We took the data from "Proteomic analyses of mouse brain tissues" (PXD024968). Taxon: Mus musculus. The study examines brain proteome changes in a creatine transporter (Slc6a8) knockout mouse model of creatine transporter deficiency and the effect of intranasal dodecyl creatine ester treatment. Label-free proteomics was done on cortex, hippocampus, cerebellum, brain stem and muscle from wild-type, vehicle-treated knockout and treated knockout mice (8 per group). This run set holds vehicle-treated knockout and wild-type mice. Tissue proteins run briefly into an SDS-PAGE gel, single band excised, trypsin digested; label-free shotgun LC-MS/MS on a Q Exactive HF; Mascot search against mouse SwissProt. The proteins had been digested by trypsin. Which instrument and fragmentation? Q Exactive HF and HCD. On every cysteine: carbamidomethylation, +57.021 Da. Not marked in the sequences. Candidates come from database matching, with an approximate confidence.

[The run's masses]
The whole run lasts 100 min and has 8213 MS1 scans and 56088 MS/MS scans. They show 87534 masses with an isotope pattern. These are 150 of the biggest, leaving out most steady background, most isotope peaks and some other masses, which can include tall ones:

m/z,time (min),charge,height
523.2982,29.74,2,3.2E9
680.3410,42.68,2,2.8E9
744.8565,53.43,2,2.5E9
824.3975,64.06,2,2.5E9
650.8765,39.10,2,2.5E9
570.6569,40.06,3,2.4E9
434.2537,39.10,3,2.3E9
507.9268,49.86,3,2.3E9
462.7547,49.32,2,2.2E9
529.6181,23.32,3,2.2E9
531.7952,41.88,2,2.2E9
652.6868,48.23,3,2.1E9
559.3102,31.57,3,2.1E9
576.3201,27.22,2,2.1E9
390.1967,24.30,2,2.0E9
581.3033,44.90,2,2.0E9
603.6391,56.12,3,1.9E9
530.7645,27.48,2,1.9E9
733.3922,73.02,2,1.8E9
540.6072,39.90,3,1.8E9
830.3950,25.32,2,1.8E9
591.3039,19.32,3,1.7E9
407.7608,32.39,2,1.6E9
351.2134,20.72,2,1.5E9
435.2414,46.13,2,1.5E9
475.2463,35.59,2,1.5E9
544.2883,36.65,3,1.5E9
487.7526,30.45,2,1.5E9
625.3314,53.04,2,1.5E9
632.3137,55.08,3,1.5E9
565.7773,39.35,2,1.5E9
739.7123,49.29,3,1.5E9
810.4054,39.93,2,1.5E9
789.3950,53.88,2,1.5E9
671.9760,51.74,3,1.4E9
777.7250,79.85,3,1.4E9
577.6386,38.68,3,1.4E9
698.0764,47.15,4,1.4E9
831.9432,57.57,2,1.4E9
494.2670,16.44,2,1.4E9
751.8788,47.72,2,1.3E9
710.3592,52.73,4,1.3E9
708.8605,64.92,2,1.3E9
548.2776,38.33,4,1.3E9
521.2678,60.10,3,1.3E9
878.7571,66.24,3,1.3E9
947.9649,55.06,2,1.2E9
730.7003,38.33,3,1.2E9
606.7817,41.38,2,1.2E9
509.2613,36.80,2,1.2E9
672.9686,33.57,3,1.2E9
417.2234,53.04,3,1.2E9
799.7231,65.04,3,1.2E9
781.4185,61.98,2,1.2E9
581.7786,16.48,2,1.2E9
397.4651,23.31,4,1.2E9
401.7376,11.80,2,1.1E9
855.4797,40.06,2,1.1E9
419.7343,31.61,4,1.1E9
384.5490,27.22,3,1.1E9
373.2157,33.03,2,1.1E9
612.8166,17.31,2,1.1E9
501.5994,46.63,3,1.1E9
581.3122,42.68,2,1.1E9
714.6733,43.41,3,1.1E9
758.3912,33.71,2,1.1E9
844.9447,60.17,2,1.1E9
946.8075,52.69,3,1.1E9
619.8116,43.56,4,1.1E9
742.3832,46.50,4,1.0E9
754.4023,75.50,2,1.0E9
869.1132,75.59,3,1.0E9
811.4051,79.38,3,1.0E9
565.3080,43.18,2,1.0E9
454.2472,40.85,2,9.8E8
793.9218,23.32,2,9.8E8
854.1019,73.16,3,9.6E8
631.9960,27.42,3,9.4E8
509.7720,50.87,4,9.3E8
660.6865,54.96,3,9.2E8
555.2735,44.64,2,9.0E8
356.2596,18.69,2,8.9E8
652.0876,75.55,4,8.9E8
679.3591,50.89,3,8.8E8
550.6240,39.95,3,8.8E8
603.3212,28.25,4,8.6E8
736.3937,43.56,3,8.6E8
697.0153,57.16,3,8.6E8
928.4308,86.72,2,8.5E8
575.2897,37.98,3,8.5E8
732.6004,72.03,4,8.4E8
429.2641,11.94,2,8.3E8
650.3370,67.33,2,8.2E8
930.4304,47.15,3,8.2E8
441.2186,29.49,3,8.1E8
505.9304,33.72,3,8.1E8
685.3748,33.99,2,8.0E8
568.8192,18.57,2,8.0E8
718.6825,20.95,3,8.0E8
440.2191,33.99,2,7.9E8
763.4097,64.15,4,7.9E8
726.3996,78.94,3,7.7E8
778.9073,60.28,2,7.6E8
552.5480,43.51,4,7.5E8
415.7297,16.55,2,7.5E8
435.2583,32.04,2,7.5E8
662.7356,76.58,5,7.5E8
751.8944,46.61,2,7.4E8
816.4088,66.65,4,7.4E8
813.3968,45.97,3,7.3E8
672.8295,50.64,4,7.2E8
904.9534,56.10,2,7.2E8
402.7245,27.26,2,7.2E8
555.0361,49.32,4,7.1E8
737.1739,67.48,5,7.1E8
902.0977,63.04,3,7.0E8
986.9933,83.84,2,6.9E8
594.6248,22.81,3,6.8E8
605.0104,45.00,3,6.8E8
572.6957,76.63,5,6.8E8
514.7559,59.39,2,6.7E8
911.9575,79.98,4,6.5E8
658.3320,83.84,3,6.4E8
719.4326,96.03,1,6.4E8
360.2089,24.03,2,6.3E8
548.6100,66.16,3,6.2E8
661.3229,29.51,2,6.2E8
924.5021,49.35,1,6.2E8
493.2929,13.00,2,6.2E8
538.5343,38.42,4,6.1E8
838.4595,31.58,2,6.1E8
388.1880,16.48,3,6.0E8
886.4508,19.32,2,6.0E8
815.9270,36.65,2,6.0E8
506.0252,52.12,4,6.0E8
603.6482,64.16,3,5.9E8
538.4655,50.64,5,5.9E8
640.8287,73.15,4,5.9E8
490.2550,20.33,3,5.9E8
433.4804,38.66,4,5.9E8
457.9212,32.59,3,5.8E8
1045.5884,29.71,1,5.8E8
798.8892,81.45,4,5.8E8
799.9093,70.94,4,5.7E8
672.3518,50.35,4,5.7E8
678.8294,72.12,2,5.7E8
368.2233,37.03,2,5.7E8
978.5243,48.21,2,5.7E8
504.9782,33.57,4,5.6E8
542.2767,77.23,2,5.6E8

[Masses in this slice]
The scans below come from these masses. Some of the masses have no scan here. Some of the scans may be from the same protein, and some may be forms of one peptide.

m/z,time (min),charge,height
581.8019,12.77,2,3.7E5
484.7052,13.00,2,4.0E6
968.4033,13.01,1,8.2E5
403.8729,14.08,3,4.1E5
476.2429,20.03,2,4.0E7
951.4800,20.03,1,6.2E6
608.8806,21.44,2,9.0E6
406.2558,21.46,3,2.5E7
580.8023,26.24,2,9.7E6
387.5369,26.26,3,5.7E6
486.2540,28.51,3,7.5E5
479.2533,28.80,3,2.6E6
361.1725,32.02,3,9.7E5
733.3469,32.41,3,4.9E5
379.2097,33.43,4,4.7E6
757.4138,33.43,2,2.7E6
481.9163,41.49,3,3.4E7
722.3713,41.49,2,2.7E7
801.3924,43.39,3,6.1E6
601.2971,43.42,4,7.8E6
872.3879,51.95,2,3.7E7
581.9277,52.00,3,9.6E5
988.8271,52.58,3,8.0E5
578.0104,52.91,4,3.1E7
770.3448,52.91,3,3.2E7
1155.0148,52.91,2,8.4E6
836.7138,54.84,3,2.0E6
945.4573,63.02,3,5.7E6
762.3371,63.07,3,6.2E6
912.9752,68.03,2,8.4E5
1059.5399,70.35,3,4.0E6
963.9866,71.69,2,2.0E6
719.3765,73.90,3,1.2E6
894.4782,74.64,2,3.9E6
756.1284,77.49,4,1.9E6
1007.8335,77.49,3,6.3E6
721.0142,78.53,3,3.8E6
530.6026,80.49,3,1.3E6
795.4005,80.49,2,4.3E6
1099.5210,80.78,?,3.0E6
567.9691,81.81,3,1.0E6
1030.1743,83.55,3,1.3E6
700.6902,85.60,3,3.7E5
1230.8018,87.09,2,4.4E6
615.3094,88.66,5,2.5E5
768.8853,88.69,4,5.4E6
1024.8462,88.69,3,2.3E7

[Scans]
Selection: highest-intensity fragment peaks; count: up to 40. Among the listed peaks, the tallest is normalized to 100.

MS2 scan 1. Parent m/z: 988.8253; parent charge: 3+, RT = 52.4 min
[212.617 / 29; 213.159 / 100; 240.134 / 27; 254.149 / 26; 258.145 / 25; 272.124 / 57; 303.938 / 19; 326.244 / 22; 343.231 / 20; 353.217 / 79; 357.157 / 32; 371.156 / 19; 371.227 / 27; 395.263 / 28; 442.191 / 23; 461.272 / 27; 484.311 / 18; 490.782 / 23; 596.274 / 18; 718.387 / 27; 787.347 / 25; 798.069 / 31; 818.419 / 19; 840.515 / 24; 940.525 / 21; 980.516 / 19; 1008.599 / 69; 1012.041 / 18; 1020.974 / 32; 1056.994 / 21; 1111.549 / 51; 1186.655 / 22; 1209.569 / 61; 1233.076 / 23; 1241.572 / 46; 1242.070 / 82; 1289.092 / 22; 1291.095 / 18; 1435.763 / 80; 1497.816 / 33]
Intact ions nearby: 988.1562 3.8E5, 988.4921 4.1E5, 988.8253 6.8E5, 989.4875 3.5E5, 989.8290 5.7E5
First choice: EAALNNQPMQVMAEPSNEPAPALFHKK via the M+2 peak [55%]; another sequence or form [45%]
From: Histone-lysine N-methyltransferase Smyd1 (Smyd1, P97443), if the peptide is right
Annotation:
internal APA: 240.13
b3: 272.12
internal APAL: 353.22
internal QPM: 357.16
b6-NH3: 596.27
y13 2+: 718.39
y15 2+: 818.42
y7: 840.52
y9: 1008.60
y20 2+: 1111.55
y13: 1435.76

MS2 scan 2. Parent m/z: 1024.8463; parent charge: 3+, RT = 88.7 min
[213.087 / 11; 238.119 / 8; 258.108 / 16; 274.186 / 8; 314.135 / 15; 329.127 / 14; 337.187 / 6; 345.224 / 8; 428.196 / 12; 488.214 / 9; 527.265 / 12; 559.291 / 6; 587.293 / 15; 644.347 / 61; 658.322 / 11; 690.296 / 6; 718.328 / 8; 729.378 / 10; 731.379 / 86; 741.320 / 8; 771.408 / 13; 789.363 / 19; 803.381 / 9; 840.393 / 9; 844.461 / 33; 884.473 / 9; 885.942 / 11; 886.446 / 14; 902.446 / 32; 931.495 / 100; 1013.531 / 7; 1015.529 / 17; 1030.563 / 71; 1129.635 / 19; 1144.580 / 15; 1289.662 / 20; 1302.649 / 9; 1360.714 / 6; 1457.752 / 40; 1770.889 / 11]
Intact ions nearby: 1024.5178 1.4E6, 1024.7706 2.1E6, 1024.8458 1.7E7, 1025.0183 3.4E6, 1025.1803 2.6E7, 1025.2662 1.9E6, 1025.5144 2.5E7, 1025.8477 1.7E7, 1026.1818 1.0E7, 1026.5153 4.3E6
First choice: MGVEAVMALLEGTPDTPACVVSLSGNQAVR [99%]
From: ATP-dependent 6-phosphofructokinase, muscle type (Pfkm, P47857)
Annotation:
internal PD: 213.09
y2: 274.19
internal TPD: 314.14
internal PAC: 329.13
y3: 345.22
internal PACV: 428.20
b5: 488.21
internal PACVV: 527.27
a6: 559.29
b6: 587.29
y6: 644.35
b7: 718.33
y14 2+: 729.38
y7: 731.38
b8: 789.36
y8: 844.46
y17 2+: 885.94
y17 2+ M+1: 886.45
b9: 902.45
y9: 931.50
y10-NH3: 1013.53
b10: 1015.53
y10: 1030.56
y11: 1129.64
b11: 1144.58
y12: 1289.66
b13: 1302.65
y13: 1360.71
y14: 1457.75
y17: 1770.89

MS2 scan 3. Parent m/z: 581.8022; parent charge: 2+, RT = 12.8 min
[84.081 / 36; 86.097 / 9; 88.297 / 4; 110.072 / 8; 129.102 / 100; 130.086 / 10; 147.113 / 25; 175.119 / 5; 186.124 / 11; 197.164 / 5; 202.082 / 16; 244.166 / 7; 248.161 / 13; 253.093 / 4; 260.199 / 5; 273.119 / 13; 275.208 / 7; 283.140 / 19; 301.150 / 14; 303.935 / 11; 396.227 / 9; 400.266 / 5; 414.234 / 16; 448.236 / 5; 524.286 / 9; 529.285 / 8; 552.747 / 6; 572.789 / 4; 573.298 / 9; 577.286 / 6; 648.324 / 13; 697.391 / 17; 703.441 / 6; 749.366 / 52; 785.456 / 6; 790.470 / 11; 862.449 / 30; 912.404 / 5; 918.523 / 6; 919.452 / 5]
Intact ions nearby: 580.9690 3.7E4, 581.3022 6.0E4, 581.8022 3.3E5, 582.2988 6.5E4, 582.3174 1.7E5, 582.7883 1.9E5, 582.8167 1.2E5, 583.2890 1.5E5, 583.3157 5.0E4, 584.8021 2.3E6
First choice: DGKITAEEATK [99%]
From: ATP-dependent 6-phosphofructokinase, muscle type (Pfkm, P47857)
Annotation:
imm. K-NH3: 84.08
imm. L/I: 86.10
y1-H2O: 129.10
y1-NH3: 130.09
y1: 147.11
internal GK: 186.12
y2: 248.16
b3-H2O: 283.14
b3: 301.15
b4-H2O: 396.23
b4: 414.23
y4: 448.24
y10 2+: 524.29
prec-H2O 2+: 572.79
y5: 577.29
y6: 648.32
y7: 749.37
y8: 862.45

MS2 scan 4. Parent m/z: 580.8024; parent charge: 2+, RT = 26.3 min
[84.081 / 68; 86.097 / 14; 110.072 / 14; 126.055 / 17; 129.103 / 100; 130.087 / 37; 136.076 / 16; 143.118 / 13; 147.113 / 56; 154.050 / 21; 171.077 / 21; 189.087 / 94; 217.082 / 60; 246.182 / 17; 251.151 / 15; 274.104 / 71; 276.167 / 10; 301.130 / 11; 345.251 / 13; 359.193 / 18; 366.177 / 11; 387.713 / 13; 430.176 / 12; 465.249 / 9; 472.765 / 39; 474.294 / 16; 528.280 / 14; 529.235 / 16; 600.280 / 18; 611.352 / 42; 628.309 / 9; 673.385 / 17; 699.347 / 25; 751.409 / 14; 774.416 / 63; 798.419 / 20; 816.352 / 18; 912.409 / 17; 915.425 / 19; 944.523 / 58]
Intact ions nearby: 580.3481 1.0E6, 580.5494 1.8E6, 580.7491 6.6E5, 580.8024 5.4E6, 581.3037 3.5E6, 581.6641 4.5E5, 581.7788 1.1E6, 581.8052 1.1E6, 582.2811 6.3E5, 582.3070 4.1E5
First choice: SEGLYHEVVK [99%]
From: Histone-lysine N-methyltransferase Smyd1 (Smyd1, P97443)
Annotation:
imm. K-NH3: 84.08
imm. L/I: 86.10
imm. H: 110.07
y1-H2O: 129.10
y1-NH3: 130.09
imm. Y: 136.08
y1: 147.11
a2: 189.09
b2: 217.08
y2: 246.18
b3: 274.10
internal YH: 301.13
y3: 345.25
internal HEV: 366.18
y6 2+: 387.71
internal YHE: 430.18
internal HEVV: 465.25
y8 2+: 472.77
y4: 474.29
y9-H2O 2+: 528.28
y5: 611.35
y6: 774.42
b7: 816.35
b8: 915.43
y8: 944.52

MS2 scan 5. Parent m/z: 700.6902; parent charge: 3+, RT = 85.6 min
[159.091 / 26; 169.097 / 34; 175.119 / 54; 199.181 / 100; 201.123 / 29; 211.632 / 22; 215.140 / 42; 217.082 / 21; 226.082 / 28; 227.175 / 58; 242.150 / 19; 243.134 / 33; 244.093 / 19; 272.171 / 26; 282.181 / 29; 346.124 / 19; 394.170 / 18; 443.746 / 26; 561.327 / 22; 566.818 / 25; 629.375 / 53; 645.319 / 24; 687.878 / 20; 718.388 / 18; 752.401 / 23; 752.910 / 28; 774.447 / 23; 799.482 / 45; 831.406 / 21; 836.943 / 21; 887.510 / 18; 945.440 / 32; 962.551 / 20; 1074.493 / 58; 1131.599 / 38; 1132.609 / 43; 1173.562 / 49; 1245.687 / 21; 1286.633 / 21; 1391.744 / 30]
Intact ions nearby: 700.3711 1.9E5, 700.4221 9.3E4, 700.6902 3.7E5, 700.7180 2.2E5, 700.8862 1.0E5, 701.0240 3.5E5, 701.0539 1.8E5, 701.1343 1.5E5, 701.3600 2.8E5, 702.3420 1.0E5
First choice: LLELSEELVENWWFHR [99%]
From: Protein disulfide isomerase Creld1 (Creld1, Q91XD7)
Annotation:
imm. W: 159.09
y1: 175.12
a2: 199.18
b2: 227.18
internal SEE: 346.12
y4: 645.32
y5: 831.41
y6: 945.44
y7: 1074.49
y8: 1173.56
y9: 1286.63

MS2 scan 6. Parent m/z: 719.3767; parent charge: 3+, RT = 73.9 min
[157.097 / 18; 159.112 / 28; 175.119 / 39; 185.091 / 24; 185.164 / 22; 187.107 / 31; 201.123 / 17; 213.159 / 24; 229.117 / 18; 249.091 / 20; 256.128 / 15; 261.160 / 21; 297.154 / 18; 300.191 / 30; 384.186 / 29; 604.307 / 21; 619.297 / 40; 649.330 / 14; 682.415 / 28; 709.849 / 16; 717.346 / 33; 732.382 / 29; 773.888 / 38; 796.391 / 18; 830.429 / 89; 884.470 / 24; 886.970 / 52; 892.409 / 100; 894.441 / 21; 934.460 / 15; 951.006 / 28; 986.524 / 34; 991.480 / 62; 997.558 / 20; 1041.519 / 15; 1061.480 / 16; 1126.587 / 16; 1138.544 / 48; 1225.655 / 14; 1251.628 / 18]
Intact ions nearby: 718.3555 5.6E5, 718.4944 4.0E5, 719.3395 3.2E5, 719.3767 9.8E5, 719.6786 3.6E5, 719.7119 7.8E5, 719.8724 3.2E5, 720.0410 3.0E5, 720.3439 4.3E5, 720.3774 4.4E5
First choice: SPAQILISLESEERGELER [90%]
From: Dystrophin (Dmd, P11531)
Annotation:
a2: 157.10
y1: 175.12
b2: 185.09
b3: 256.13
internal PAQ: 297.15
b4: 384.19
y12 2+: 717.35
y13 2+: 773.89
y14 2+: 830.43
y15 2+: 886.97
y16 2+: 951.01
y17 2+: 986.52

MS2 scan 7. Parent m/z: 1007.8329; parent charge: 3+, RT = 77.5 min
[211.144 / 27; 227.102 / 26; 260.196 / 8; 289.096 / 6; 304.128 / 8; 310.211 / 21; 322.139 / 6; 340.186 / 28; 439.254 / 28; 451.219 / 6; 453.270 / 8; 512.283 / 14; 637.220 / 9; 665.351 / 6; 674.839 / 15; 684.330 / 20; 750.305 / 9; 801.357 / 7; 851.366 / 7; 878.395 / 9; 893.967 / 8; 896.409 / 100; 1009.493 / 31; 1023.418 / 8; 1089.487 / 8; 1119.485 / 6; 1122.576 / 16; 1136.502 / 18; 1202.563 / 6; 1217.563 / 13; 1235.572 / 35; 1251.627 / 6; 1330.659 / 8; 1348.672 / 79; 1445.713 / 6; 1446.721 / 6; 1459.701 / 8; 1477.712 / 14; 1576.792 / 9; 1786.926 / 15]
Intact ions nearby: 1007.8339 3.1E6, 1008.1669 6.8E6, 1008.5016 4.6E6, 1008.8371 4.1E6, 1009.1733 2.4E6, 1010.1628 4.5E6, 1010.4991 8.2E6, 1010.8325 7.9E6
First choice: YASICQQN[Deamidated]GIVPIVEPEILPDGDHDLK [90%]
From: Fructose-bisphosphate aldolase A (Aldoa, P05064) (or a close relative)
Annotation:
internal PI: 211.14
internal EP: 227.10
y2: 260.20
internal CQ: 289.10
b3-H2O: 304.13
internal IVP: 310.21
b3: 322.14
internal PEI: 340.19
internal PIVE: 439.25
internal PEIL: 453.27
y4: 512.28
internal PDGDHD: 637.22
internal PIVEPE: 665.35
y12 2+: 674.84
y6: 684.33
b7: 851.37
y8-H2O: 878.40
y16 2+: 893.97
y8: 896.41
y9: 1009.49
b9: 1023.42
b10-NH3: 1119.49
y10: 1122.58
b10: 1136.50
b11-H2O: 1217.56
b11: 1235.57
y11: 1251.63
y12-H2O: 1330.66
y12: 1348.67
b13: 1445.71
b13 M+1: 1446.72
y13-H2O: 1459.70
y13: 1477.71
y14: 1576.79
y16: 1786.93

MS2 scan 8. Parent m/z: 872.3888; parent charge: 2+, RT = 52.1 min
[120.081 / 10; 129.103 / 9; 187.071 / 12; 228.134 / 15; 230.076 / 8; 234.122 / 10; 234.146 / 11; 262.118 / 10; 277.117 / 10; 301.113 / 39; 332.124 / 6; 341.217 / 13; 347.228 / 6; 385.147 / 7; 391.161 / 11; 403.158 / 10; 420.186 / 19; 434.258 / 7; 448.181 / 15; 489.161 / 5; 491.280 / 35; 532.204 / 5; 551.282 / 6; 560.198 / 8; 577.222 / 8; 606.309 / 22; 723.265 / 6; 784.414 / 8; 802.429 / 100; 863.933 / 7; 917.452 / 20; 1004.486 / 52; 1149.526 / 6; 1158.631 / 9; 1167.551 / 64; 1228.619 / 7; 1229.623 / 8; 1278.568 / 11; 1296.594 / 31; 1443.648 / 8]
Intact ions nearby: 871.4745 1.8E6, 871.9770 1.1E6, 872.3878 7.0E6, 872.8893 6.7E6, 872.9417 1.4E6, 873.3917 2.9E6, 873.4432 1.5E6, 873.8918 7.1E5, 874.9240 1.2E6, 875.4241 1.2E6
First choice: ADNFEYSDPVDGSISK [99%]
From: Phosphoglucomutase-1 (Pgm1, Q9D0F9)
Annotation:
imm. F: 120.08
y1-H2O: 129.10
b2: 187.07
internal DN: 230.08
internal NF-CO: 234.12
y2: 234.15
internal NF: 262.12
internal FE: 277.12
b3: 301.11
y3: 347.23
internal NFE: 391.16
a4: 420.19
y4: 434.26
b4: 448.18
y5: 491.28
b5-NH3: 560.20
b5: 577.22
y6: 606.31
b6-NH3: 723.27
y8-H2O: 784.41
y8: 802.43
y9: 917.45
y10: 1004.49
y11-H2O: 1149.53
y11: 1167.55
y12-H2O: 1278.57
y12: 1296.59
y13: 1443.65

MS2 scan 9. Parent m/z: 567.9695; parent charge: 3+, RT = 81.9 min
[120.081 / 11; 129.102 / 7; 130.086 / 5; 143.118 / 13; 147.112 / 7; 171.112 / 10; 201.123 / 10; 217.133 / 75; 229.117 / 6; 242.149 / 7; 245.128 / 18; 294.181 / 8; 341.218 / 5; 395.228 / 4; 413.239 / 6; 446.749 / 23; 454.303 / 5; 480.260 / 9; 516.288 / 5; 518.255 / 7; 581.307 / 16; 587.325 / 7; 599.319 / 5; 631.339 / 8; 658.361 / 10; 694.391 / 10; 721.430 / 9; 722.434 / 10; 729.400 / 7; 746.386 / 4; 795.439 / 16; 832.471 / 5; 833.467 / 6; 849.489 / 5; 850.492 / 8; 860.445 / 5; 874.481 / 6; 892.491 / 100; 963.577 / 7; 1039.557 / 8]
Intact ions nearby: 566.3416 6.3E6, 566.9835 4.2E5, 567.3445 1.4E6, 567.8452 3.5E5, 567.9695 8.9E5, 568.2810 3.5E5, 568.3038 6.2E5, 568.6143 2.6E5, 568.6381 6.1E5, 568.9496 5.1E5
First choice: SAIETIVQMAAANGIGR [90%]
From: a variant or close relative of Phosphoglucomutase-1 (Pgm1, Q9D0F9)
Annotation:
y5: 516.29
y6: 587.33
y7: 658.36
y8: 729.40
y9: 860.45

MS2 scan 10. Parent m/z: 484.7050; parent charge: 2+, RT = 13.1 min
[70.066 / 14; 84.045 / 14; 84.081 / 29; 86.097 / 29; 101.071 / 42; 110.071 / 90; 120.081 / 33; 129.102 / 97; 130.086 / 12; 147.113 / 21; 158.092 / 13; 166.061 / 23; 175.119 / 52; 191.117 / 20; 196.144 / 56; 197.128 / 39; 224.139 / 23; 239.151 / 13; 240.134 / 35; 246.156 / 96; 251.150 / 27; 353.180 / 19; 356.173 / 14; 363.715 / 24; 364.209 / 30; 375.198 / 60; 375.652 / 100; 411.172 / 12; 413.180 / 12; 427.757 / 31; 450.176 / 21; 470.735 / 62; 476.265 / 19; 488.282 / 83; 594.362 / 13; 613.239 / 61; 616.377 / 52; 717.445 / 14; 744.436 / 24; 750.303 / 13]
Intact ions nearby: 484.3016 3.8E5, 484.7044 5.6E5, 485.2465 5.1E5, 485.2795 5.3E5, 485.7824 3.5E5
First choice: FAHYCDR [99%]
From: Histone-lysine N-methyltransferase Smyd1 (Smyd1, P97443)
Annotation:
imm. H: 110.07
imm. F: 120.08
y1-NH3: 158.09
y1: 175.12
a2: 191.12
b3: 356.17
y5 2+: 375.65
y6 2+: 411.17
y3: 450.18
y4: 613.24
y5: 750.30

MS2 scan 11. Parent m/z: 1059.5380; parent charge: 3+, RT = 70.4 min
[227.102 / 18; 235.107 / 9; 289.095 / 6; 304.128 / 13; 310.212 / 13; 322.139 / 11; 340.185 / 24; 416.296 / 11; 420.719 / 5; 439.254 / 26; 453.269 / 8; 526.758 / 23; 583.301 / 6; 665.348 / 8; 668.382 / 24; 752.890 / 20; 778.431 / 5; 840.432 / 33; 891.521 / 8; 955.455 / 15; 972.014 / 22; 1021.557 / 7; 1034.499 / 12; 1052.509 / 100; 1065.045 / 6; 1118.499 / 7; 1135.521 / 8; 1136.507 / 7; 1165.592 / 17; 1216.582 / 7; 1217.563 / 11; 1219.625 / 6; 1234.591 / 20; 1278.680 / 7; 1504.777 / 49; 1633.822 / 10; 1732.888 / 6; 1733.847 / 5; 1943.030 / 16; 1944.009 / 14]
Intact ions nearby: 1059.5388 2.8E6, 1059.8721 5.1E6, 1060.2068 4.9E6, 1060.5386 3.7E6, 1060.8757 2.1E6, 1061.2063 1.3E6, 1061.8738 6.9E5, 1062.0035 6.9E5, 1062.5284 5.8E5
First choice: YASICQQNGIVPIVEPEILPDGDHDLKR [99%]
From: Fructose-bisphosphate aldolase A (Aldoa, P05064) (or a close relative)
Annotation:
internal EP: 227.10
b2: 235.11
internal CQ: 289.10
b3-H2O: 304.13
internal IVP: 310.21
b3: 322.14
internal PEI: 340.19
y3: 416.30
y7 2+: 420.72
internal PIVE: 439.25
internal PEIL: 453.27
y9 2+: 526.76
y10 2+: 583.30
internal PIVEPE: 665.35
y5: 668.38
y13 2+: 752.89
y7: 840.43
y8: 955.46
y17 2+: 972.01
y18 2+: 1021.56
y9-H2O: 1034.50
y9: 1052.51
b10-NH3: 1118.50
b10: 1135.52
y10: 1165.59
b11-H2O: 1216.58
b11-NH3: 1217.56
b11: 1234.59
y11: 1278.68
y13: 1504.78
y14: 1633.82
y15: 1732.89
y17: 1943.03

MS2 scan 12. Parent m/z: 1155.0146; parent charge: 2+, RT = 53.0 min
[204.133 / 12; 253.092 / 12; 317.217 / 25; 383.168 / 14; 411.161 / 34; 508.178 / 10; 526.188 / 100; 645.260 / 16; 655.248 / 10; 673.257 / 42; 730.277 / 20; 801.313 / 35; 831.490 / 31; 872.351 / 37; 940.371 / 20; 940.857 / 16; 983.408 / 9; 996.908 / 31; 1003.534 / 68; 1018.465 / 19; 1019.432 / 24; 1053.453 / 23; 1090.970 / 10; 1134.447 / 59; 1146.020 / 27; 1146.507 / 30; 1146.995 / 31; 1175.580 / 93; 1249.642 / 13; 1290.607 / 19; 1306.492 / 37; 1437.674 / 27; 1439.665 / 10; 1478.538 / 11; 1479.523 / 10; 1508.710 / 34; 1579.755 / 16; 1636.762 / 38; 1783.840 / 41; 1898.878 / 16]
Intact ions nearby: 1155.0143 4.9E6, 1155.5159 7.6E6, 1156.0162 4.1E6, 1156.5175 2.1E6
First choice: SGEHDFGAAFDGDGDRNMILGK [99%]
From: Phosphoglucomutase-1 (Pgm1, Q9D0F9)
Annotation:
y2: 204.13
internal HD: 253.09
y3: 317.22
a4: 383.17
b4: 411.16
b5-H2O: 508.18
b5: 526.19
a6: 645.26
b6-H2O: 655.25
b6: 673.26
b7: 730.28
b8: 801.31
y7: 831.49
b9: 872.35
b18 2+: 940.37
b19 2+: 996.91
y9: 1003.53
y19 2+: 1018.47
b20 2+: 1053.45
b11: 1134.45
prec-NH3 2+: 1146.51
y11: 1175.58
y12: 1290.61
b13: 1306.49
y13: 1437.67
b15: 1478.54
y14: 1508.71
y15: 1579.76
y16: 1636.76
y17: 1783.84
y18: 1898.88

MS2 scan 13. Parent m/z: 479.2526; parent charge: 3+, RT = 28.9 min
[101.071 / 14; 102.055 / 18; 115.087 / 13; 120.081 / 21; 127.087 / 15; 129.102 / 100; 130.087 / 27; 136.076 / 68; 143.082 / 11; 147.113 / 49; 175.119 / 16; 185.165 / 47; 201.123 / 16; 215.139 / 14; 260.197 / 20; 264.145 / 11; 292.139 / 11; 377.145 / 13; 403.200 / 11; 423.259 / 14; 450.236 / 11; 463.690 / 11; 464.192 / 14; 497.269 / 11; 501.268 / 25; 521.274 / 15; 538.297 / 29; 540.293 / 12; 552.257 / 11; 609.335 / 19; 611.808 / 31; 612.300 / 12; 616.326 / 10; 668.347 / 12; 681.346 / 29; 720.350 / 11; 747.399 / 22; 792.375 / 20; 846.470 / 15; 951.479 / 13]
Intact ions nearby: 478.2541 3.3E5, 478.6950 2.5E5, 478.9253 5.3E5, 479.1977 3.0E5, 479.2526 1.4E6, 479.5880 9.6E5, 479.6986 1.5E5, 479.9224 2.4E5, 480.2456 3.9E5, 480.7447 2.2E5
First choice: ENLKAAQEEYIK [99%]
From: Fructose-bisphosphate aldolase A (Aldoa, P05064)
Annotation:
imm. Q: 101.07
a1: 102.06
y1-H2O: 129.10
y1-NH3: 130.09
imm. Y: 136.08
y1: 147.11
y2: 260.20
y3: 423.26
b5-H2O: 538.30
y9 2+: 540.29
b6-H2O: 609.34
y5: 681.35
y6-NH3: 792.38
y8: 951.48

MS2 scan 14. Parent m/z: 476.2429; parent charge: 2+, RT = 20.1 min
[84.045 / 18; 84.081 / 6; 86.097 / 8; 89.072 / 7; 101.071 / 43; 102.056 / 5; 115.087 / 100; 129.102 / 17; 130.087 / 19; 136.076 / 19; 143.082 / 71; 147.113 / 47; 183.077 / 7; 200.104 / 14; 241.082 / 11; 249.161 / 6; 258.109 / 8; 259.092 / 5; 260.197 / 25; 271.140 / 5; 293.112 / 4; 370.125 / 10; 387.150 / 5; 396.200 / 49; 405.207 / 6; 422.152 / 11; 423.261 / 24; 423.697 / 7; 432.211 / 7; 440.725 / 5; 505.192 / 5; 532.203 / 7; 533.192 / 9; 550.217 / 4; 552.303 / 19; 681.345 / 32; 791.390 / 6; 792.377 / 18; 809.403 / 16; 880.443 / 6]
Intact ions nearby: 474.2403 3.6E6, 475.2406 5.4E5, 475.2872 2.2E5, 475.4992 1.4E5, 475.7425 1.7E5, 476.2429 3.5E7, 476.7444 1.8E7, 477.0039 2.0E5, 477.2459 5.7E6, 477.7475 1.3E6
Against scan 13, the neutral mass is about 484.26 Da lighter. Shared peaks include that scan's y1, y2, y3 and y5.
First choice: AAQEEYIK [99%]
From: Fructose-bisphosphate aldolase A (Aldoa, P05064)
Annotation:
imm. E-H2O: 84.05
imm. K-NH3: 84.08
imm. L/I: 86.10
imm. Q: 101.07
imm. E: 102.06
a2: 115.09
y1-H2O: 129.10
y1-NH3: 130.09
imm. Y: 136.08
b2: 143.08
y1: 147.11
internal AQ: 200.10
internal EE-H2O: 241.08
internal QE: 258.11
internal EE: 259.09
y2: 260.20
b3: 271.14
internal EY: 293.11
internal QEE: 387.15
y6-H2O 2+: 396.20
y6 2+: 405.21
y3: 423.26
y7-NH3 2+: 432.21
y7 2+: 440.73
internal QEEY: 550.22
y4: 552.30
y5: 681.35
y6-H2O: 791.39
y6-NH3: 792.38
y6: 809.40
y7: 880.44

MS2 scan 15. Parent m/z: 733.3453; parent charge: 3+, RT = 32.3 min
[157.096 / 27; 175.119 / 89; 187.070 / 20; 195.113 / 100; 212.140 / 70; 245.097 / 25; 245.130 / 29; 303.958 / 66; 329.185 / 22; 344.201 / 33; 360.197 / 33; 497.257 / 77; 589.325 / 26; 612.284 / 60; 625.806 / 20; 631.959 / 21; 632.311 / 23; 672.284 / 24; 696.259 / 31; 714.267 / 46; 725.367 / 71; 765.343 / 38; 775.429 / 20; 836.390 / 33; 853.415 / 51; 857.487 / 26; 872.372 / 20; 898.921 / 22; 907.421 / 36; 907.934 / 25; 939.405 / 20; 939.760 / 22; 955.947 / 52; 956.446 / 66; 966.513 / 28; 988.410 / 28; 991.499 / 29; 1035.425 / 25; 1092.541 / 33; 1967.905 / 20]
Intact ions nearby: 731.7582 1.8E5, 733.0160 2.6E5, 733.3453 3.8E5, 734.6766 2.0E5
First choice: VGEPPSDSTSFTDTSVEQGKK via the M+2 peak [90%]
From: Immunoglobulin-like and fibronectin type III domain-containing protein 1 (Igfn1, Q3KNY0)
Annotation:
b2: 157.10
y5: 589.33
y7: 775.43
y17 2+: 907.42
b10-H2O: 939.41
y18 2+: 955.95
y18 2+ M+1: 956.45
y9: 991.50
y10: 1092.54

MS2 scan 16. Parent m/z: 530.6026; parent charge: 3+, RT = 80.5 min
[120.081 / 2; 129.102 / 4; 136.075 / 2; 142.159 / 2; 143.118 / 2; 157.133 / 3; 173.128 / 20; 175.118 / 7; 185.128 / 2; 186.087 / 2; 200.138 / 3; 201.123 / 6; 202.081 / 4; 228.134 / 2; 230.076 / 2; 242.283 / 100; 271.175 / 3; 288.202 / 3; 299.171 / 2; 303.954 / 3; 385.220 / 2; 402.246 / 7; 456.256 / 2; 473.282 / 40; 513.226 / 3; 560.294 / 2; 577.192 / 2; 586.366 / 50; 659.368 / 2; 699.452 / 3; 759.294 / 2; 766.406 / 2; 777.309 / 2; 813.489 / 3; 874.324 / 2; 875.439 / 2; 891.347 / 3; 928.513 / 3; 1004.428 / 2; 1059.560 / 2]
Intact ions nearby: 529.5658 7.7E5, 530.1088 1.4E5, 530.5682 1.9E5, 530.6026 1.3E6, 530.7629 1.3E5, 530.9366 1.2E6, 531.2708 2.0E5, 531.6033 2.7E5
First choice: SLNSEMDNILANLR [99%]
From: Trifunctional enzyme subunit alpha, mitochondrial (Hadha, Q8BMS1)
Annotation:
internal LA-CO: 157.13
a2: 173.13
y1: 175.12
internal LA: 185.13
internal AN: 186.09
internal LN-CO: 200.14
b2: 201.12
internal NS: 202.08
internal LN: 228.13
internal DN: 230.08
y2-NH3: 271.18
y2: 288.20
internal LAN: 299.17
y3-NH3: 385.22
y3: 402.25
y4-NH3: 456.26
y4: 473.28
b5-H2O: 513.23
y5: 586.37
y6: 699.45
b7-H2O: 759.29
b7: 777.31
y7: 813.49
b8-NH3: 874.32
b8: 891.35
y8: 928.51
b9: 1004.43
y9: 1059.56

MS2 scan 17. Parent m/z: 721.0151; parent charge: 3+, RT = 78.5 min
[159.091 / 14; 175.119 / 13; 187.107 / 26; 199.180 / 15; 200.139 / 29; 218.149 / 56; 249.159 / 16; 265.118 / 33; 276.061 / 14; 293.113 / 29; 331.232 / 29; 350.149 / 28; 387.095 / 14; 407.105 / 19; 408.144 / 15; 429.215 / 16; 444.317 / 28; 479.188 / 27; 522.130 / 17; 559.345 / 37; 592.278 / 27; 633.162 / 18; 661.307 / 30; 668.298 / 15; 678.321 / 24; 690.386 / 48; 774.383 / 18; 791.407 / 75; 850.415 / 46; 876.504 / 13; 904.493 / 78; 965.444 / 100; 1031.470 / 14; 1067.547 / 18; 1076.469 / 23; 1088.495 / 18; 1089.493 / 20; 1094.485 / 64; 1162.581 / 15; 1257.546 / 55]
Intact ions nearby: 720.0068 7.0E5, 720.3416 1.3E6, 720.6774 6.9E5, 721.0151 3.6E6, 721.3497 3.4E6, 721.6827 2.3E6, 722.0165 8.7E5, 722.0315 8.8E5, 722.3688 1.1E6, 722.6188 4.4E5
First choice: AKYWELIYEDCMDLIAK [99%]
From: Citrate synthase, mitochondrial (Cs, Q9CZU6)
Annotation:
imm. W: 159.09
b2: 200.14
y2: 218.15
internal YE-CO: 265.12
internal YE: 293.11
y3: 331.23
internal YW: 350.15
internal DCM: 407.11
internal WEL: 429.22
y4: 444.32
internal DCMD: 522.13
y5: 559.35
internal YWEL: 592.28
b5: 678.32
y6: 690.39
b6-NH3: 774.38
b6: 791.41
y7: 850.42
b7: 904.49
y8: 965.44
b8: 1067.55
y9-H2O: 1076.47
y9: 1094.49
y10: 1257.55

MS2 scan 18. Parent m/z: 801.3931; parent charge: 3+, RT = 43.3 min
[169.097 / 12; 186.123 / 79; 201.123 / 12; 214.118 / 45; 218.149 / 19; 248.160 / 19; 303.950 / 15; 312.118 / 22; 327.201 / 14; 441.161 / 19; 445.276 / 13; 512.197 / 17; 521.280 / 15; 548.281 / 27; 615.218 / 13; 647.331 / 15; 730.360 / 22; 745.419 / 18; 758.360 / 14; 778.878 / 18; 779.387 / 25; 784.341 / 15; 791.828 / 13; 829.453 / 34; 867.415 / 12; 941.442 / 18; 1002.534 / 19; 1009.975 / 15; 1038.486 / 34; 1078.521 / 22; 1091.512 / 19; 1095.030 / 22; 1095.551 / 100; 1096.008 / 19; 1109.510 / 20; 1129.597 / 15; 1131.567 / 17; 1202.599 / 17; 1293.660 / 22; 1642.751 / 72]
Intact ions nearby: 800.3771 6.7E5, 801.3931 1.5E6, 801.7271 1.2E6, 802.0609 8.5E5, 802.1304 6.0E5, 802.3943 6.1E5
First choice: NVLGHMQQGGSPTPFDRNFATK [90%]
From: ATP-dependent 6-phosphofructokinase, muscle type (Pfkm, P47857)
Annotation:
a2: 186.12
b2: 214.12
y2: 248.16
b3: 327.20
b5: 521.28
y9 2+: 548.28
y11 2+: 647.33
y16-NH3 2+: 867.42
y17 2+: 941.44
y18 2+: 1009.98
y19 2+: 1038.49
y9-NH3: 1078.52
y20 2+: 1095.03
y9: 1095.55
b11: 1109.51
y11: 1293.66

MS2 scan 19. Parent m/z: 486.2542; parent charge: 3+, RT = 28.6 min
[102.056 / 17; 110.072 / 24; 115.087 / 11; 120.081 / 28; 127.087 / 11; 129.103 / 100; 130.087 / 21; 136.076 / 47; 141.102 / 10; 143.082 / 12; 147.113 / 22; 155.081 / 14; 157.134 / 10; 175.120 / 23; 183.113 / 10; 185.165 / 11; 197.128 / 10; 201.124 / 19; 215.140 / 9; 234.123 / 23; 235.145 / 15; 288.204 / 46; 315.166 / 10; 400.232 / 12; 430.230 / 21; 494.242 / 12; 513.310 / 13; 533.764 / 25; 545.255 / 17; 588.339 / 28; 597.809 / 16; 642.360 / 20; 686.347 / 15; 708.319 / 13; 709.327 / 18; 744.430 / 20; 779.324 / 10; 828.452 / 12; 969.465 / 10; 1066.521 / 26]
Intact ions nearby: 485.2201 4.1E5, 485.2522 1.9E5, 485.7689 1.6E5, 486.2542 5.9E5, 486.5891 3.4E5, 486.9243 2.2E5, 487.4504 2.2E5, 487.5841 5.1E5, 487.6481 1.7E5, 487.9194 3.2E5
First choice: VYKPGPEGPEDLR [99%]
From: Immunoglobulin-like and fibronectin type III domain-containing protein 1 (Igfn1, Q3KNY0)
Annotation:
imm. E: 102.06
imm. Y: 136.08
y1: 175.12
a2: 235.15
y2: 288.20
y5 2+: 315.17
y10 2+: 533.76
y11 2+: 597.81
b6: 642.36
y6: 686.35
y9: 969.47
y10: 1066.52

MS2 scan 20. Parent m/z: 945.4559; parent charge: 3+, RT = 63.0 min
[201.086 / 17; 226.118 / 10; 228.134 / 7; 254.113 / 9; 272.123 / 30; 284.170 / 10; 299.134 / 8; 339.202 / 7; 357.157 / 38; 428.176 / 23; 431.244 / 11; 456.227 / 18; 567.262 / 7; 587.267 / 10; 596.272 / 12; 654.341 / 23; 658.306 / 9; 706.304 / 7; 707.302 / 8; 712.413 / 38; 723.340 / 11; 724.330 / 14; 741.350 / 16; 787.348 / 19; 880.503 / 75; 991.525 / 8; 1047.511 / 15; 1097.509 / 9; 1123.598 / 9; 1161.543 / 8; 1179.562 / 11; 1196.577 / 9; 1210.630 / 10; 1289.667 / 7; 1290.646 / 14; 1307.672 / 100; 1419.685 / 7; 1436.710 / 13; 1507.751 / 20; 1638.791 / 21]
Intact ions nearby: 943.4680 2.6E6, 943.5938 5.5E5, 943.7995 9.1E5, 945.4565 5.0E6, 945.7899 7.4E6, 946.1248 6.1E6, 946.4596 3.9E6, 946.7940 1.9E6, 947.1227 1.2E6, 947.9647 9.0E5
First choice: EAALNNQPMQVMAEPSNEPAPALFHK [99%]
From: Histone-lysine N-methyltransferase Smyd1 (Smyd1, P97443)
Annotation:
b2: 201.09
internal QP: 226.12
internal LN: 228.13
b3-H2O: 254.11
b3: 272.12
y2: 284.17
internal PSN: 299.13
internal QPM: 357.16
internal EPSN: 428.18
y3: 431.24
internal PMQV: 456.23
internal PMQVM: 587.27
b6-NH3: 596.27
y12 2+: 654.34
internal PMQVMA: 658.31
y6: 712.41
b7-H2O: 723.34
b7-NH3: 724.33
b7: 741.35
y8: 880.50
y9-H2O: 991.53
y19 2+: 1047.51
b10: 1097.51
y10: 1123.60
b11: 1196.58
y11: 1210.63
y12-H2O: 1289.67
y12-NH3: 1290.65
y12: 1307.67
y13-NH3: 1419.69
y13: 1436.71
y14: 1507.75
y15: 1638.79

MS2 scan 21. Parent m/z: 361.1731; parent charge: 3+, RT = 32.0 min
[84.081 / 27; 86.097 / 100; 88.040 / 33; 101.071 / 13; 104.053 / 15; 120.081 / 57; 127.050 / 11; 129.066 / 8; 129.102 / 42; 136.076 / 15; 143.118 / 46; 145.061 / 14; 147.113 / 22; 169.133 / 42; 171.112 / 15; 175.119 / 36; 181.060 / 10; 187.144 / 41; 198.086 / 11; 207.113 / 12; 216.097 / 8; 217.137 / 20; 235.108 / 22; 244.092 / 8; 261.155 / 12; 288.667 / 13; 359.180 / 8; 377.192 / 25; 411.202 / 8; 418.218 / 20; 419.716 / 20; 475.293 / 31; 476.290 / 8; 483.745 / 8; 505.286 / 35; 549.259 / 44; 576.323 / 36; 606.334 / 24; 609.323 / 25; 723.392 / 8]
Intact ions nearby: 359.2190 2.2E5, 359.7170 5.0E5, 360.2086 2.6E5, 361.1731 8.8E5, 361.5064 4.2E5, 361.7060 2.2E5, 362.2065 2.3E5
First choice: DGADFAKW[Oxidation]R [90%]
From: Fructose-bisphosphate aldolase A (Aldoa, P05064) (or a close relative)
Annotation:
imm. K-NH3: 84.08
a1: 88.04
imm. F: 120.08
a2: 145.06
y1: 175.12
a3: 216.10
b3: 244.09
y4 2+: 288.67
y2-H2O: 359.18
y2: 377.19
y6-NH3 2+: 411.20
y6 2+: 419.72
y8 2+: 483.75
y3: 505.29
y4: 576.32
y5: 723.39

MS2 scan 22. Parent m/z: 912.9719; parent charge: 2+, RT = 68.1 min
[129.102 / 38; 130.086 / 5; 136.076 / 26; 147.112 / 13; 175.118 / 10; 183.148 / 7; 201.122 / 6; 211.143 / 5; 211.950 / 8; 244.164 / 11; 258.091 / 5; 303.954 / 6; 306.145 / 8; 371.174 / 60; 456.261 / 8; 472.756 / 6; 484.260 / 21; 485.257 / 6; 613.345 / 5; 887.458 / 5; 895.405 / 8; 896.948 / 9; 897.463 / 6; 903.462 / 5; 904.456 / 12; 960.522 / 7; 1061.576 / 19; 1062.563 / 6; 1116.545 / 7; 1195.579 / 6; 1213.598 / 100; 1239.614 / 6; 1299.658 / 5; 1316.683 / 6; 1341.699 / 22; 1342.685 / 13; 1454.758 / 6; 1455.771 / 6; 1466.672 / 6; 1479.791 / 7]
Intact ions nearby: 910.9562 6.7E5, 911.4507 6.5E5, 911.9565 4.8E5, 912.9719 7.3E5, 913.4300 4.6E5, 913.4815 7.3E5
First choice: CPLLKPW[Oxidation]ALTFSYGR [35%]; another sequence or form [65%]
From: Fructose-bisphosphate aldolase A (Aldoa, P05064), if the peptide is right
Annotation:
imm. Y: 136.08
y1: 175.12
internal PL-CO: 183.15
internal PL: 211.14
b2: 258.09
b3: 371.17
a4: 456.26
b4: 484.26
y8-NH3: 897.46
prec-NH3 2+: 904.46
y9: 1116.55
y10-H2O: 1195.58
y10: 1213.60
y11: 1341.70
y12: 1454.76
y12 M+1: 1455.77

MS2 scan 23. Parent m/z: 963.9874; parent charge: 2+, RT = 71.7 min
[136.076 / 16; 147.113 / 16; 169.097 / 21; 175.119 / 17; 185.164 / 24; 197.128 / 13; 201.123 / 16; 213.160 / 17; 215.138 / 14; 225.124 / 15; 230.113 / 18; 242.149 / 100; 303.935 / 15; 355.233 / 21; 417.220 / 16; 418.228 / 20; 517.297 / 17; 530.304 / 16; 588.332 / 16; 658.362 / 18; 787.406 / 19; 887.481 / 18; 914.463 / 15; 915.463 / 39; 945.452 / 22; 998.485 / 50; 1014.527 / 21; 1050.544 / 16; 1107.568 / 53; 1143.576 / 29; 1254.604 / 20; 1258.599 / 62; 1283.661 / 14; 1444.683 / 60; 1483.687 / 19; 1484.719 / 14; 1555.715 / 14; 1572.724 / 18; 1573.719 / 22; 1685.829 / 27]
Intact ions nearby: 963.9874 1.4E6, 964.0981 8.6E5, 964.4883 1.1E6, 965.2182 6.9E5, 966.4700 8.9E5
First choice: IQIQWDEVQEQLQNR [99%]
From: Dystrophin (Dmd, P11531)
Annotation:
y1: 175.12
b2-NH3: 225.12
b2: 242.15
b3: 355.23
y3: 417.22
y4: 530.30
y5: 658.36
y6: 787.41
y7: 915.46
y8: 1014.53
y9: 1143.58
y10: 1258.60
y11: 1444.68
y12-NH3: 1555.72
y12: 1572.72
y12 M+1: 1573.72
y13: 1685.83

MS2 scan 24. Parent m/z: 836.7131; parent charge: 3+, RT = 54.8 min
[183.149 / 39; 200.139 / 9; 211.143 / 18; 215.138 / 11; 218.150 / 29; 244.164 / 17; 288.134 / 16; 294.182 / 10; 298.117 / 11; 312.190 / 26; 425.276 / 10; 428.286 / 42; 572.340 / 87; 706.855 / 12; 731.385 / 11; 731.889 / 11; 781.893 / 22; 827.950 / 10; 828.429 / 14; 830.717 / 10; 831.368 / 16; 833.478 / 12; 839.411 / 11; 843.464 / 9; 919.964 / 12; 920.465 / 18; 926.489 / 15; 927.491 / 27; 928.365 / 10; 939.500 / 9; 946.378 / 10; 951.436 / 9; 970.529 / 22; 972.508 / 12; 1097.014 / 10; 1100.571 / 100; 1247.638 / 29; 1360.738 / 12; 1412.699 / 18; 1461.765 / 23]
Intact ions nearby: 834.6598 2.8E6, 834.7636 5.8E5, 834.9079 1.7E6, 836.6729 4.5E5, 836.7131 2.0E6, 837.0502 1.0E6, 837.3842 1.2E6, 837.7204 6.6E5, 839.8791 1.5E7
First choice: no peptide assigned

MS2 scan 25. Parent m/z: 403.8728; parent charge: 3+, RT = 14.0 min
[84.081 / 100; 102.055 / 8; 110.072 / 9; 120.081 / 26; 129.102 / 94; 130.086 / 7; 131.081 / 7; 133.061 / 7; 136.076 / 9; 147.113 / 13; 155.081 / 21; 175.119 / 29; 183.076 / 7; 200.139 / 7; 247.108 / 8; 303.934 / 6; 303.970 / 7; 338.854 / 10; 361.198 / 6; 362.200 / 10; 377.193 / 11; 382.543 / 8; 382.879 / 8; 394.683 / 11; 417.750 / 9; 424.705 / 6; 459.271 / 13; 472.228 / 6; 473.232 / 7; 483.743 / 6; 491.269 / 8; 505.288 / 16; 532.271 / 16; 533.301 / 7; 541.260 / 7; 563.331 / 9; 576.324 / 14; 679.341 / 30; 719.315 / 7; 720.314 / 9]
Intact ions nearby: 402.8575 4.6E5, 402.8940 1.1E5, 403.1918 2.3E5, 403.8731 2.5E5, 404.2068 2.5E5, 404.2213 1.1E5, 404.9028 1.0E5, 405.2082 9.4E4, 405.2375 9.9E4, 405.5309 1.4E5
Compared with scan 21, this peptide measures about 128.10 Da heavier. The peaks in common include scan 21's y1, y2, y3, y4 and y8 2+.
First choice: KDGADFAKW[Oxidation]R [75%]; another sequence or form [25%]
From: Fructose-bisphosphate aldolase A (Aldoa, P05064) (or a close relative), if the peptide is right
Annotation:
imm. K-NH3: 84.08
imm. F: 120.08
y1: 175.12
y5 2+: 362.20
y2: 377.19
y8 2+: 483.74
y3: 505.29
y9 2+: 541.26
y4: 576.32

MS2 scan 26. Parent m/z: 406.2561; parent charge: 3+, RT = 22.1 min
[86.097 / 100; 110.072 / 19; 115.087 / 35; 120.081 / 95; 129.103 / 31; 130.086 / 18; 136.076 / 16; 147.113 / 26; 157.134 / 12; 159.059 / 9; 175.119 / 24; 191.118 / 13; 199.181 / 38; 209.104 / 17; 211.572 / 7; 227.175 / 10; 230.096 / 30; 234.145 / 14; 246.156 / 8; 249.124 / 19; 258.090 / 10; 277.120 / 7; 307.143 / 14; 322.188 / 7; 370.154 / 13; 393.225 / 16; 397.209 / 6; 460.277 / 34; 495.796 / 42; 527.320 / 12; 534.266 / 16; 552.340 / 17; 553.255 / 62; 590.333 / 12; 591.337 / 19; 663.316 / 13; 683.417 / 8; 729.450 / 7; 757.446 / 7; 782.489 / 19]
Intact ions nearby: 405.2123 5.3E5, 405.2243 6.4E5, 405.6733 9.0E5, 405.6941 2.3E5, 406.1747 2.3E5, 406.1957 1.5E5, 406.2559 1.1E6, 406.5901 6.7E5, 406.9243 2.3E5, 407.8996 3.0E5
First choice: LLAHVRPPVSK [99%]
From: ATP-dependent 6-phosphofructokinase, muscle type (Pfkm, P47857)
Annotation:
imm. L/I: 86.10
imm. H: 110.07
y1-H2O: 129.10
y1-NH3: 130.09
y1: 147.11
a2: 199.18
internal AH: 209.10
b2: 227.18
y2: 234.15
internal LAH: 322.19
y8 2+: 460.28
y9 2+: 495.80
y5: 527.32
y10 2+: 552.34
y6: 683.42
y7: 782.49

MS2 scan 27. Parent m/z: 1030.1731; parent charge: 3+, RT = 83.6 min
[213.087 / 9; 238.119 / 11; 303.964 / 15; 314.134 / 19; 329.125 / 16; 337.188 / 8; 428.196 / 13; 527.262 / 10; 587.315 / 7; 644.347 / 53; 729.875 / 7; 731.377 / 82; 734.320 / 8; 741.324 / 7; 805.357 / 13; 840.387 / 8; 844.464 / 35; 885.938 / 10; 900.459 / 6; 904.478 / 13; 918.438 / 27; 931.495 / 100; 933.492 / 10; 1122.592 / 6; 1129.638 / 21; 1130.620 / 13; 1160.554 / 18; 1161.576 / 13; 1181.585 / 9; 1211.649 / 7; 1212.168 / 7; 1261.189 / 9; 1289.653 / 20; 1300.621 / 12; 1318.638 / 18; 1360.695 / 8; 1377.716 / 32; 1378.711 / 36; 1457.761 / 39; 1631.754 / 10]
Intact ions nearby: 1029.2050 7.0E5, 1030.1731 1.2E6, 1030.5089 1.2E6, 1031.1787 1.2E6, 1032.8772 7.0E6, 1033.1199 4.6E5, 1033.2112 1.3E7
Compared with scan 2, the neutral mass is about 15.98 Da heavier. The peaks in common include that scan's y7, y8, y9, y11, y12, y13, y14 and y17 2+. Shifted by that mass: scan 2's b7 to 734.32, b8 to 805.36, b9 to 918.44, b11 to 1160.55, b13 to 1318.64.
First choice: MGVEAVM[Oxidation]ALLEGTPDTPACVVSLSGNQAVR [65%]; M[Oxidation]GVEAVMALLEGTPDTPACVVSLSGNQAVR [25%]
From: ATP-dependent 6-phosphofructokinase, muscle type (Pfkm, P47857)
Annotation, assuming the first:
internal PD: 213.09
internal TPD: 314.13
internal PAC: 329.13
internal PACV: 428.20
internal PACVV: 527.26
y5: 587.32
y6: 644.35
y7: 731.38
b7: 734.32
b8: 805.36
y8: 844.46
y17 2+: 885.94
b9: 918.44
y9: 931.50
y11: 1129.64
b11: 1160.55
y12: 1289.65
b13-H2O: 1300.62
b13: 1318.64
y13: 1360.70
y14: 1457.76
b16: 1631.75

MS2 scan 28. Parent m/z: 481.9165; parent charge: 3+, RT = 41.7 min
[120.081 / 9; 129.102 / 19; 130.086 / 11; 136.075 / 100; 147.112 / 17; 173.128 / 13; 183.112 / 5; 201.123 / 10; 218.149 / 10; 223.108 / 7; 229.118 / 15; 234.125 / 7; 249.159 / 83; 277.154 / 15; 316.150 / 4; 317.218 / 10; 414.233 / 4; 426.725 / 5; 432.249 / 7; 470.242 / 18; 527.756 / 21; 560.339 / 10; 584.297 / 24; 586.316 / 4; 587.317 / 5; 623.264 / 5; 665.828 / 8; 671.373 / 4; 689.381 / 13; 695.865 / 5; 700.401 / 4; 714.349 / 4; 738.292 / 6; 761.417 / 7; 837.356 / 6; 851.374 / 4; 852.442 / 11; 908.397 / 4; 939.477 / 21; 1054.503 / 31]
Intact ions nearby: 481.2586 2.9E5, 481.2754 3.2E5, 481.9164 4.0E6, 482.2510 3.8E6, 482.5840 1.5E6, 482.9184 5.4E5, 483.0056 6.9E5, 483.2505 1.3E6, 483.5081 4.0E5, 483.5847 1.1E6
First choice: LYIDSYEKDVAK [99%]
From: Phosphoglucomutase-1 (Pgm1, Q9D0F9)
Annotation:
y1-H2O: 129.10
y1-NH3: 130.09
imm. Y: 136.08
y1: 147.11
y2-NH3: 201.12
y2: 218.15
internal ID: 229.12
a2: 249.16
b2: 277.15
internal IDS: 316.15
y3: 317.22
y4-H2O: 414.23
y7 2+: 426.73
y4: 432.25
y8 2+: 470.24
y9 2+: 527.76
y5: 560.34
y10 2+: 584.30
y11 2+: 665.83
y6-H2O: 671.37
y6: 689.38
y7: 852.44
y8: 939.48
y9: 1054.50

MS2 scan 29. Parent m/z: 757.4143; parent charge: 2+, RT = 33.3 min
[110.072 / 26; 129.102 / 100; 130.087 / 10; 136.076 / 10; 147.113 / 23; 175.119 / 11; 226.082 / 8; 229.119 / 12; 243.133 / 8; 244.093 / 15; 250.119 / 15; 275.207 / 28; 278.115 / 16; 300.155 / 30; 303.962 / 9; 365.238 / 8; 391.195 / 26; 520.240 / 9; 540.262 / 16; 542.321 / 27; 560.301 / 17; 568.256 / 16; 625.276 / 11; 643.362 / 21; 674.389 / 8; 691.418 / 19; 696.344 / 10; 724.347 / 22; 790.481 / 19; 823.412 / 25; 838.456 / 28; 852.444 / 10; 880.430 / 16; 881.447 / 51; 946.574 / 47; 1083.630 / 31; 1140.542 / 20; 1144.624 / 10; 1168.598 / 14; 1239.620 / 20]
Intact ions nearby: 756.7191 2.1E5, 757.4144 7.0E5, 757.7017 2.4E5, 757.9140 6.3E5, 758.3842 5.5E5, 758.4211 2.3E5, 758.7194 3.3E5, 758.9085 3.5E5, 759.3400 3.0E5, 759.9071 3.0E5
First choice: IDAMHGVVGPYVKK [99%]
From: Phosphoglucomutase-1 (Pgm1, Q9D0F9)
Annotation:
imm. H: 110.07
y1-H2O: 129.10
y1-NH3: 130.09
imm. Y: 136.08
y1: 147.11
b2: 229.12
y2: 275.21
b3: 300.16
a5: 540.26
y10 2+: 542.32
b5: 568.26
b6: 625.28
y12 2+: 643.36
y6-NH3: 674.39
y6: 691.42
b7: 724.35
y7: 790.48
b8: 823.41
a9: 852.44
b9: 880.43
y9: 946.57
y10: 1083.63
b11: 1140.54
b12: 1239.62

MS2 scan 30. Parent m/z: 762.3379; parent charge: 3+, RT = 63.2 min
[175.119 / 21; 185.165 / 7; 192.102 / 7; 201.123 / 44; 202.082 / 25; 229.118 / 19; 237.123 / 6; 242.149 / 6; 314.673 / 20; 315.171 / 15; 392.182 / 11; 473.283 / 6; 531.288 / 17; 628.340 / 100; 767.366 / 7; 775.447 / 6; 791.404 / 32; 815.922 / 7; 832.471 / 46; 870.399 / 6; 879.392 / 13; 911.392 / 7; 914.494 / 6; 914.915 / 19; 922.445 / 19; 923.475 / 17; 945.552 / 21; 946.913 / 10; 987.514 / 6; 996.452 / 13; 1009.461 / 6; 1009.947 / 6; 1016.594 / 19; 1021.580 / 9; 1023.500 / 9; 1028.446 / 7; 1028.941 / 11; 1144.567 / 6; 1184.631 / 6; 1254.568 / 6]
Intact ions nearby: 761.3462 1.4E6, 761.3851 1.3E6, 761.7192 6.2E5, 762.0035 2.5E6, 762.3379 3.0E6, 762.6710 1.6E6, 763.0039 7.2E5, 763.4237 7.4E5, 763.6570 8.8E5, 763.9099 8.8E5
First choice: none found

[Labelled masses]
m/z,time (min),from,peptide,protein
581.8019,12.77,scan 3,DGKITAEEATK,Pfkm
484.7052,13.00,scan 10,FAHYCDR,Smyd1
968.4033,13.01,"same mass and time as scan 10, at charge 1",FAHYCDR,Smyd1
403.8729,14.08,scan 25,KDGADFAKW[Oxidation]R (uncertain),"Aldoa (or a close relative), if the peptide is right"
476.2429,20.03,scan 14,AAQEEYIK,Aldoa
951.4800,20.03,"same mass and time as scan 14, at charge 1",AAQEEYIK,Aldoa
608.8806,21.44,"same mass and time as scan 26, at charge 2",LLAHVRPPVSK,Pfkm
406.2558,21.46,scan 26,LLAHVRPPVSK,Pfkm
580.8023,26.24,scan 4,SEGLYHEVVK,Smyd1
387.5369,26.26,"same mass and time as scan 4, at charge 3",SEGLYHEVVK,Smyd1
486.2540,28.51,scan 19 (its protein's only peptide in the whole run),VYKPGPEGPEDLR,Igfn1 (rests on one peptide)
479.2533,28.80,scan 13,ENLKAAQEEYIK,Aldoa
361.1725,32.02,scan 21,DGADFAKW[Oxidation]R,Aldoa (or a close relative)
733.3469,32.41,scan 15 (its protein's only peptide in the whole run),VGEPPSDSTSFTDTSVEQGKK via the M+2 peak,Igfn1 (rests on one peptide)
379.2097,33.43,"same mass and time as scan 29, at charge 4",IDAMHGVVGPYVKK,Pgm1
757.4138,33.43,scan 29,IDAMHGVVGPYVKK,Pgm1
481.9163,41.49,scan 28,LYIDSYEKDVAK,Pgm1
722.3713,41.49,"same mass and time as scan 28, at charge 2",LYIDSYEKDVAK,Pgm1
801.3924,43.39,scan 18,NVLGHMQQGGSPTPFDRNFATK,Pfkm
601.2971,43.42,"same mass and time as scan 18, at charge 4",NVLGHMQQGGSPTPFDRNFATK,Pfkm
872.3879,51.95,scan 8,ADNFEYSDPVDGSISK,Pgm1
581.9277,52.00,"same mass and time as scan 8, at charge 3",ADNFEYSDPVDGSISK,Pgm1
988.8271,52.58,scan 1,EAALNNQPMQVMAEPSNEPAPALFHKK via the M+2 peak (uncertain),"Smyd1, if the peptide is right"
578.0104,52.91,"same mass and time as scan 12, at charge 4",SGEHDFGAAFDGDGDRNMILGK,Pgm1
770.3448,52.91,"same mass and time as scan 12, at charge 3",SGEHDFGAAFDGDGDRNMILGK,Pgm1
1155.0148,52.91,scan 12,SGEHDFGAAFDGDGDRNMILGK,Pgm1
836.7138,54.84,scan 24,no label,-
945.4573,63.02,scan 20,EAALNNQPMQVMAEPSNEPAPALFHK,Smyd1
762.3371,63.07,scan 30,no label,-
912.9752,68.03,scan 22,CPLLKPW[Oxidation]ALTFSYGR (only a guess),"Aldoa, if the peptide is right"
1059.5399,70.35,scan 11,YASICQQNGIVPIVEPEILPDGDHDLKR,Aldoa (or a close relative)
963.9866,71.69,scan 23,IQIQWDEVQEQLQNR,Dmd
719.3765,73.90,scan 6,SPAQILISLESEERGELER,Dmd
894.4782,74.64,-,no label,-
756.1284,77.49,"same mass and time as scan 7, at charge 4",YASICQQN[Deamidated]GIVPIVEPEILPDGDHDLK,Aldoa (or a close relative)
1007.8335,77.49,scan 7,YASICQQN[Deamidated]GIVPIVEPEILPDGDHDLK,Aldoa (or a close relative)
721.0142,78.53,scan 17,AKYWELIYEDCMDLIAK,Cs
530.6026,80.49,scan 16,SLNSEMDNILANLR,Hadha
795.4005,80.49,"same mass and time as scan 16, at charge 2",SLNSEMDNILANLR,Hadha
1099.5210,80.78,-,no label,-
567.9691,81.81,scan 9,SAIETIVQMAAANGIGR,a variant or close relative of Pgm1
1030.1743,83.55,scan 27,MGVEAVM[Oxidation]ALLEGTPDTPACVVSLSGNQAVR (site uncertain),Pfkm
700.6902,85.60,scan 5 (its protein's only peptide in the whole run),LLELSEELVENWWFHR,Creld1 (rests on one peptide)
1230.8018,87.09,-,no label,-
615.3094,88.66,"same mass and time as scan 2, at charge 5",MGVEAVMALLEGTPDTPACVVSLSGNQAVR,Pfkm
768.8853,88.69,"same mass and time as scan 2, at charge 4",MGVEAVMALLEGTPDTPACVVSLSGNQAVR,Pfkm
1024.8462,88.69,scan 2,MGVEAVMALLEGTPDTPACVVSLSGNQAVR,Pfkm

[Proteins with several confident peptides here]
- Scans 2, 3, 18, 26 and 27: 4 peptides of ATP-dependent 6-phosphofructokinase, muscle type (Pfkm, P47857). These scans cover residues 142-152, 316-345, 387-397 and 657-678 of its 780 residues.
- Scans 4, 10 and 20: 3 peptides of Histone-lysine N-methyltransferase Smyd1 (Smyd1, P97443). These scans cover residues 70-76, 321-330 and 463-488 of its 490 residues. Scan 1 may belong here too.
- Scans 6 and 23: 2 peptides of Dystrophin (Dmd, P11531). These scans cover residues 2550-2564 and 3483-3501 of its 3678 residues.
- Scans 7, 11, 13, 14 and 21: 5 peptides of Fructose-bisphosphate aldolase A (Aldoa, P05064). These scans cover residues 141-149, 174-201 and 319-330 of its 364 residues. 3 of the peptides could also come from a close relative. Scans 22 and 25 may belong here too.
- Scans 8, 9, 12, 28 and 29: 5 peptides of Phosphoglucomutase-1 (Pgm1, Q9D0F9) or of its close relatives.
- Scans 15 and 19: 2 peptides of Immunoglobulin-like and fibronectin type III domain-containing protein 1 (Igfn1, Q3KNY0). These scans cover residues 911-923 and 2292-2312 of its 2849 residues.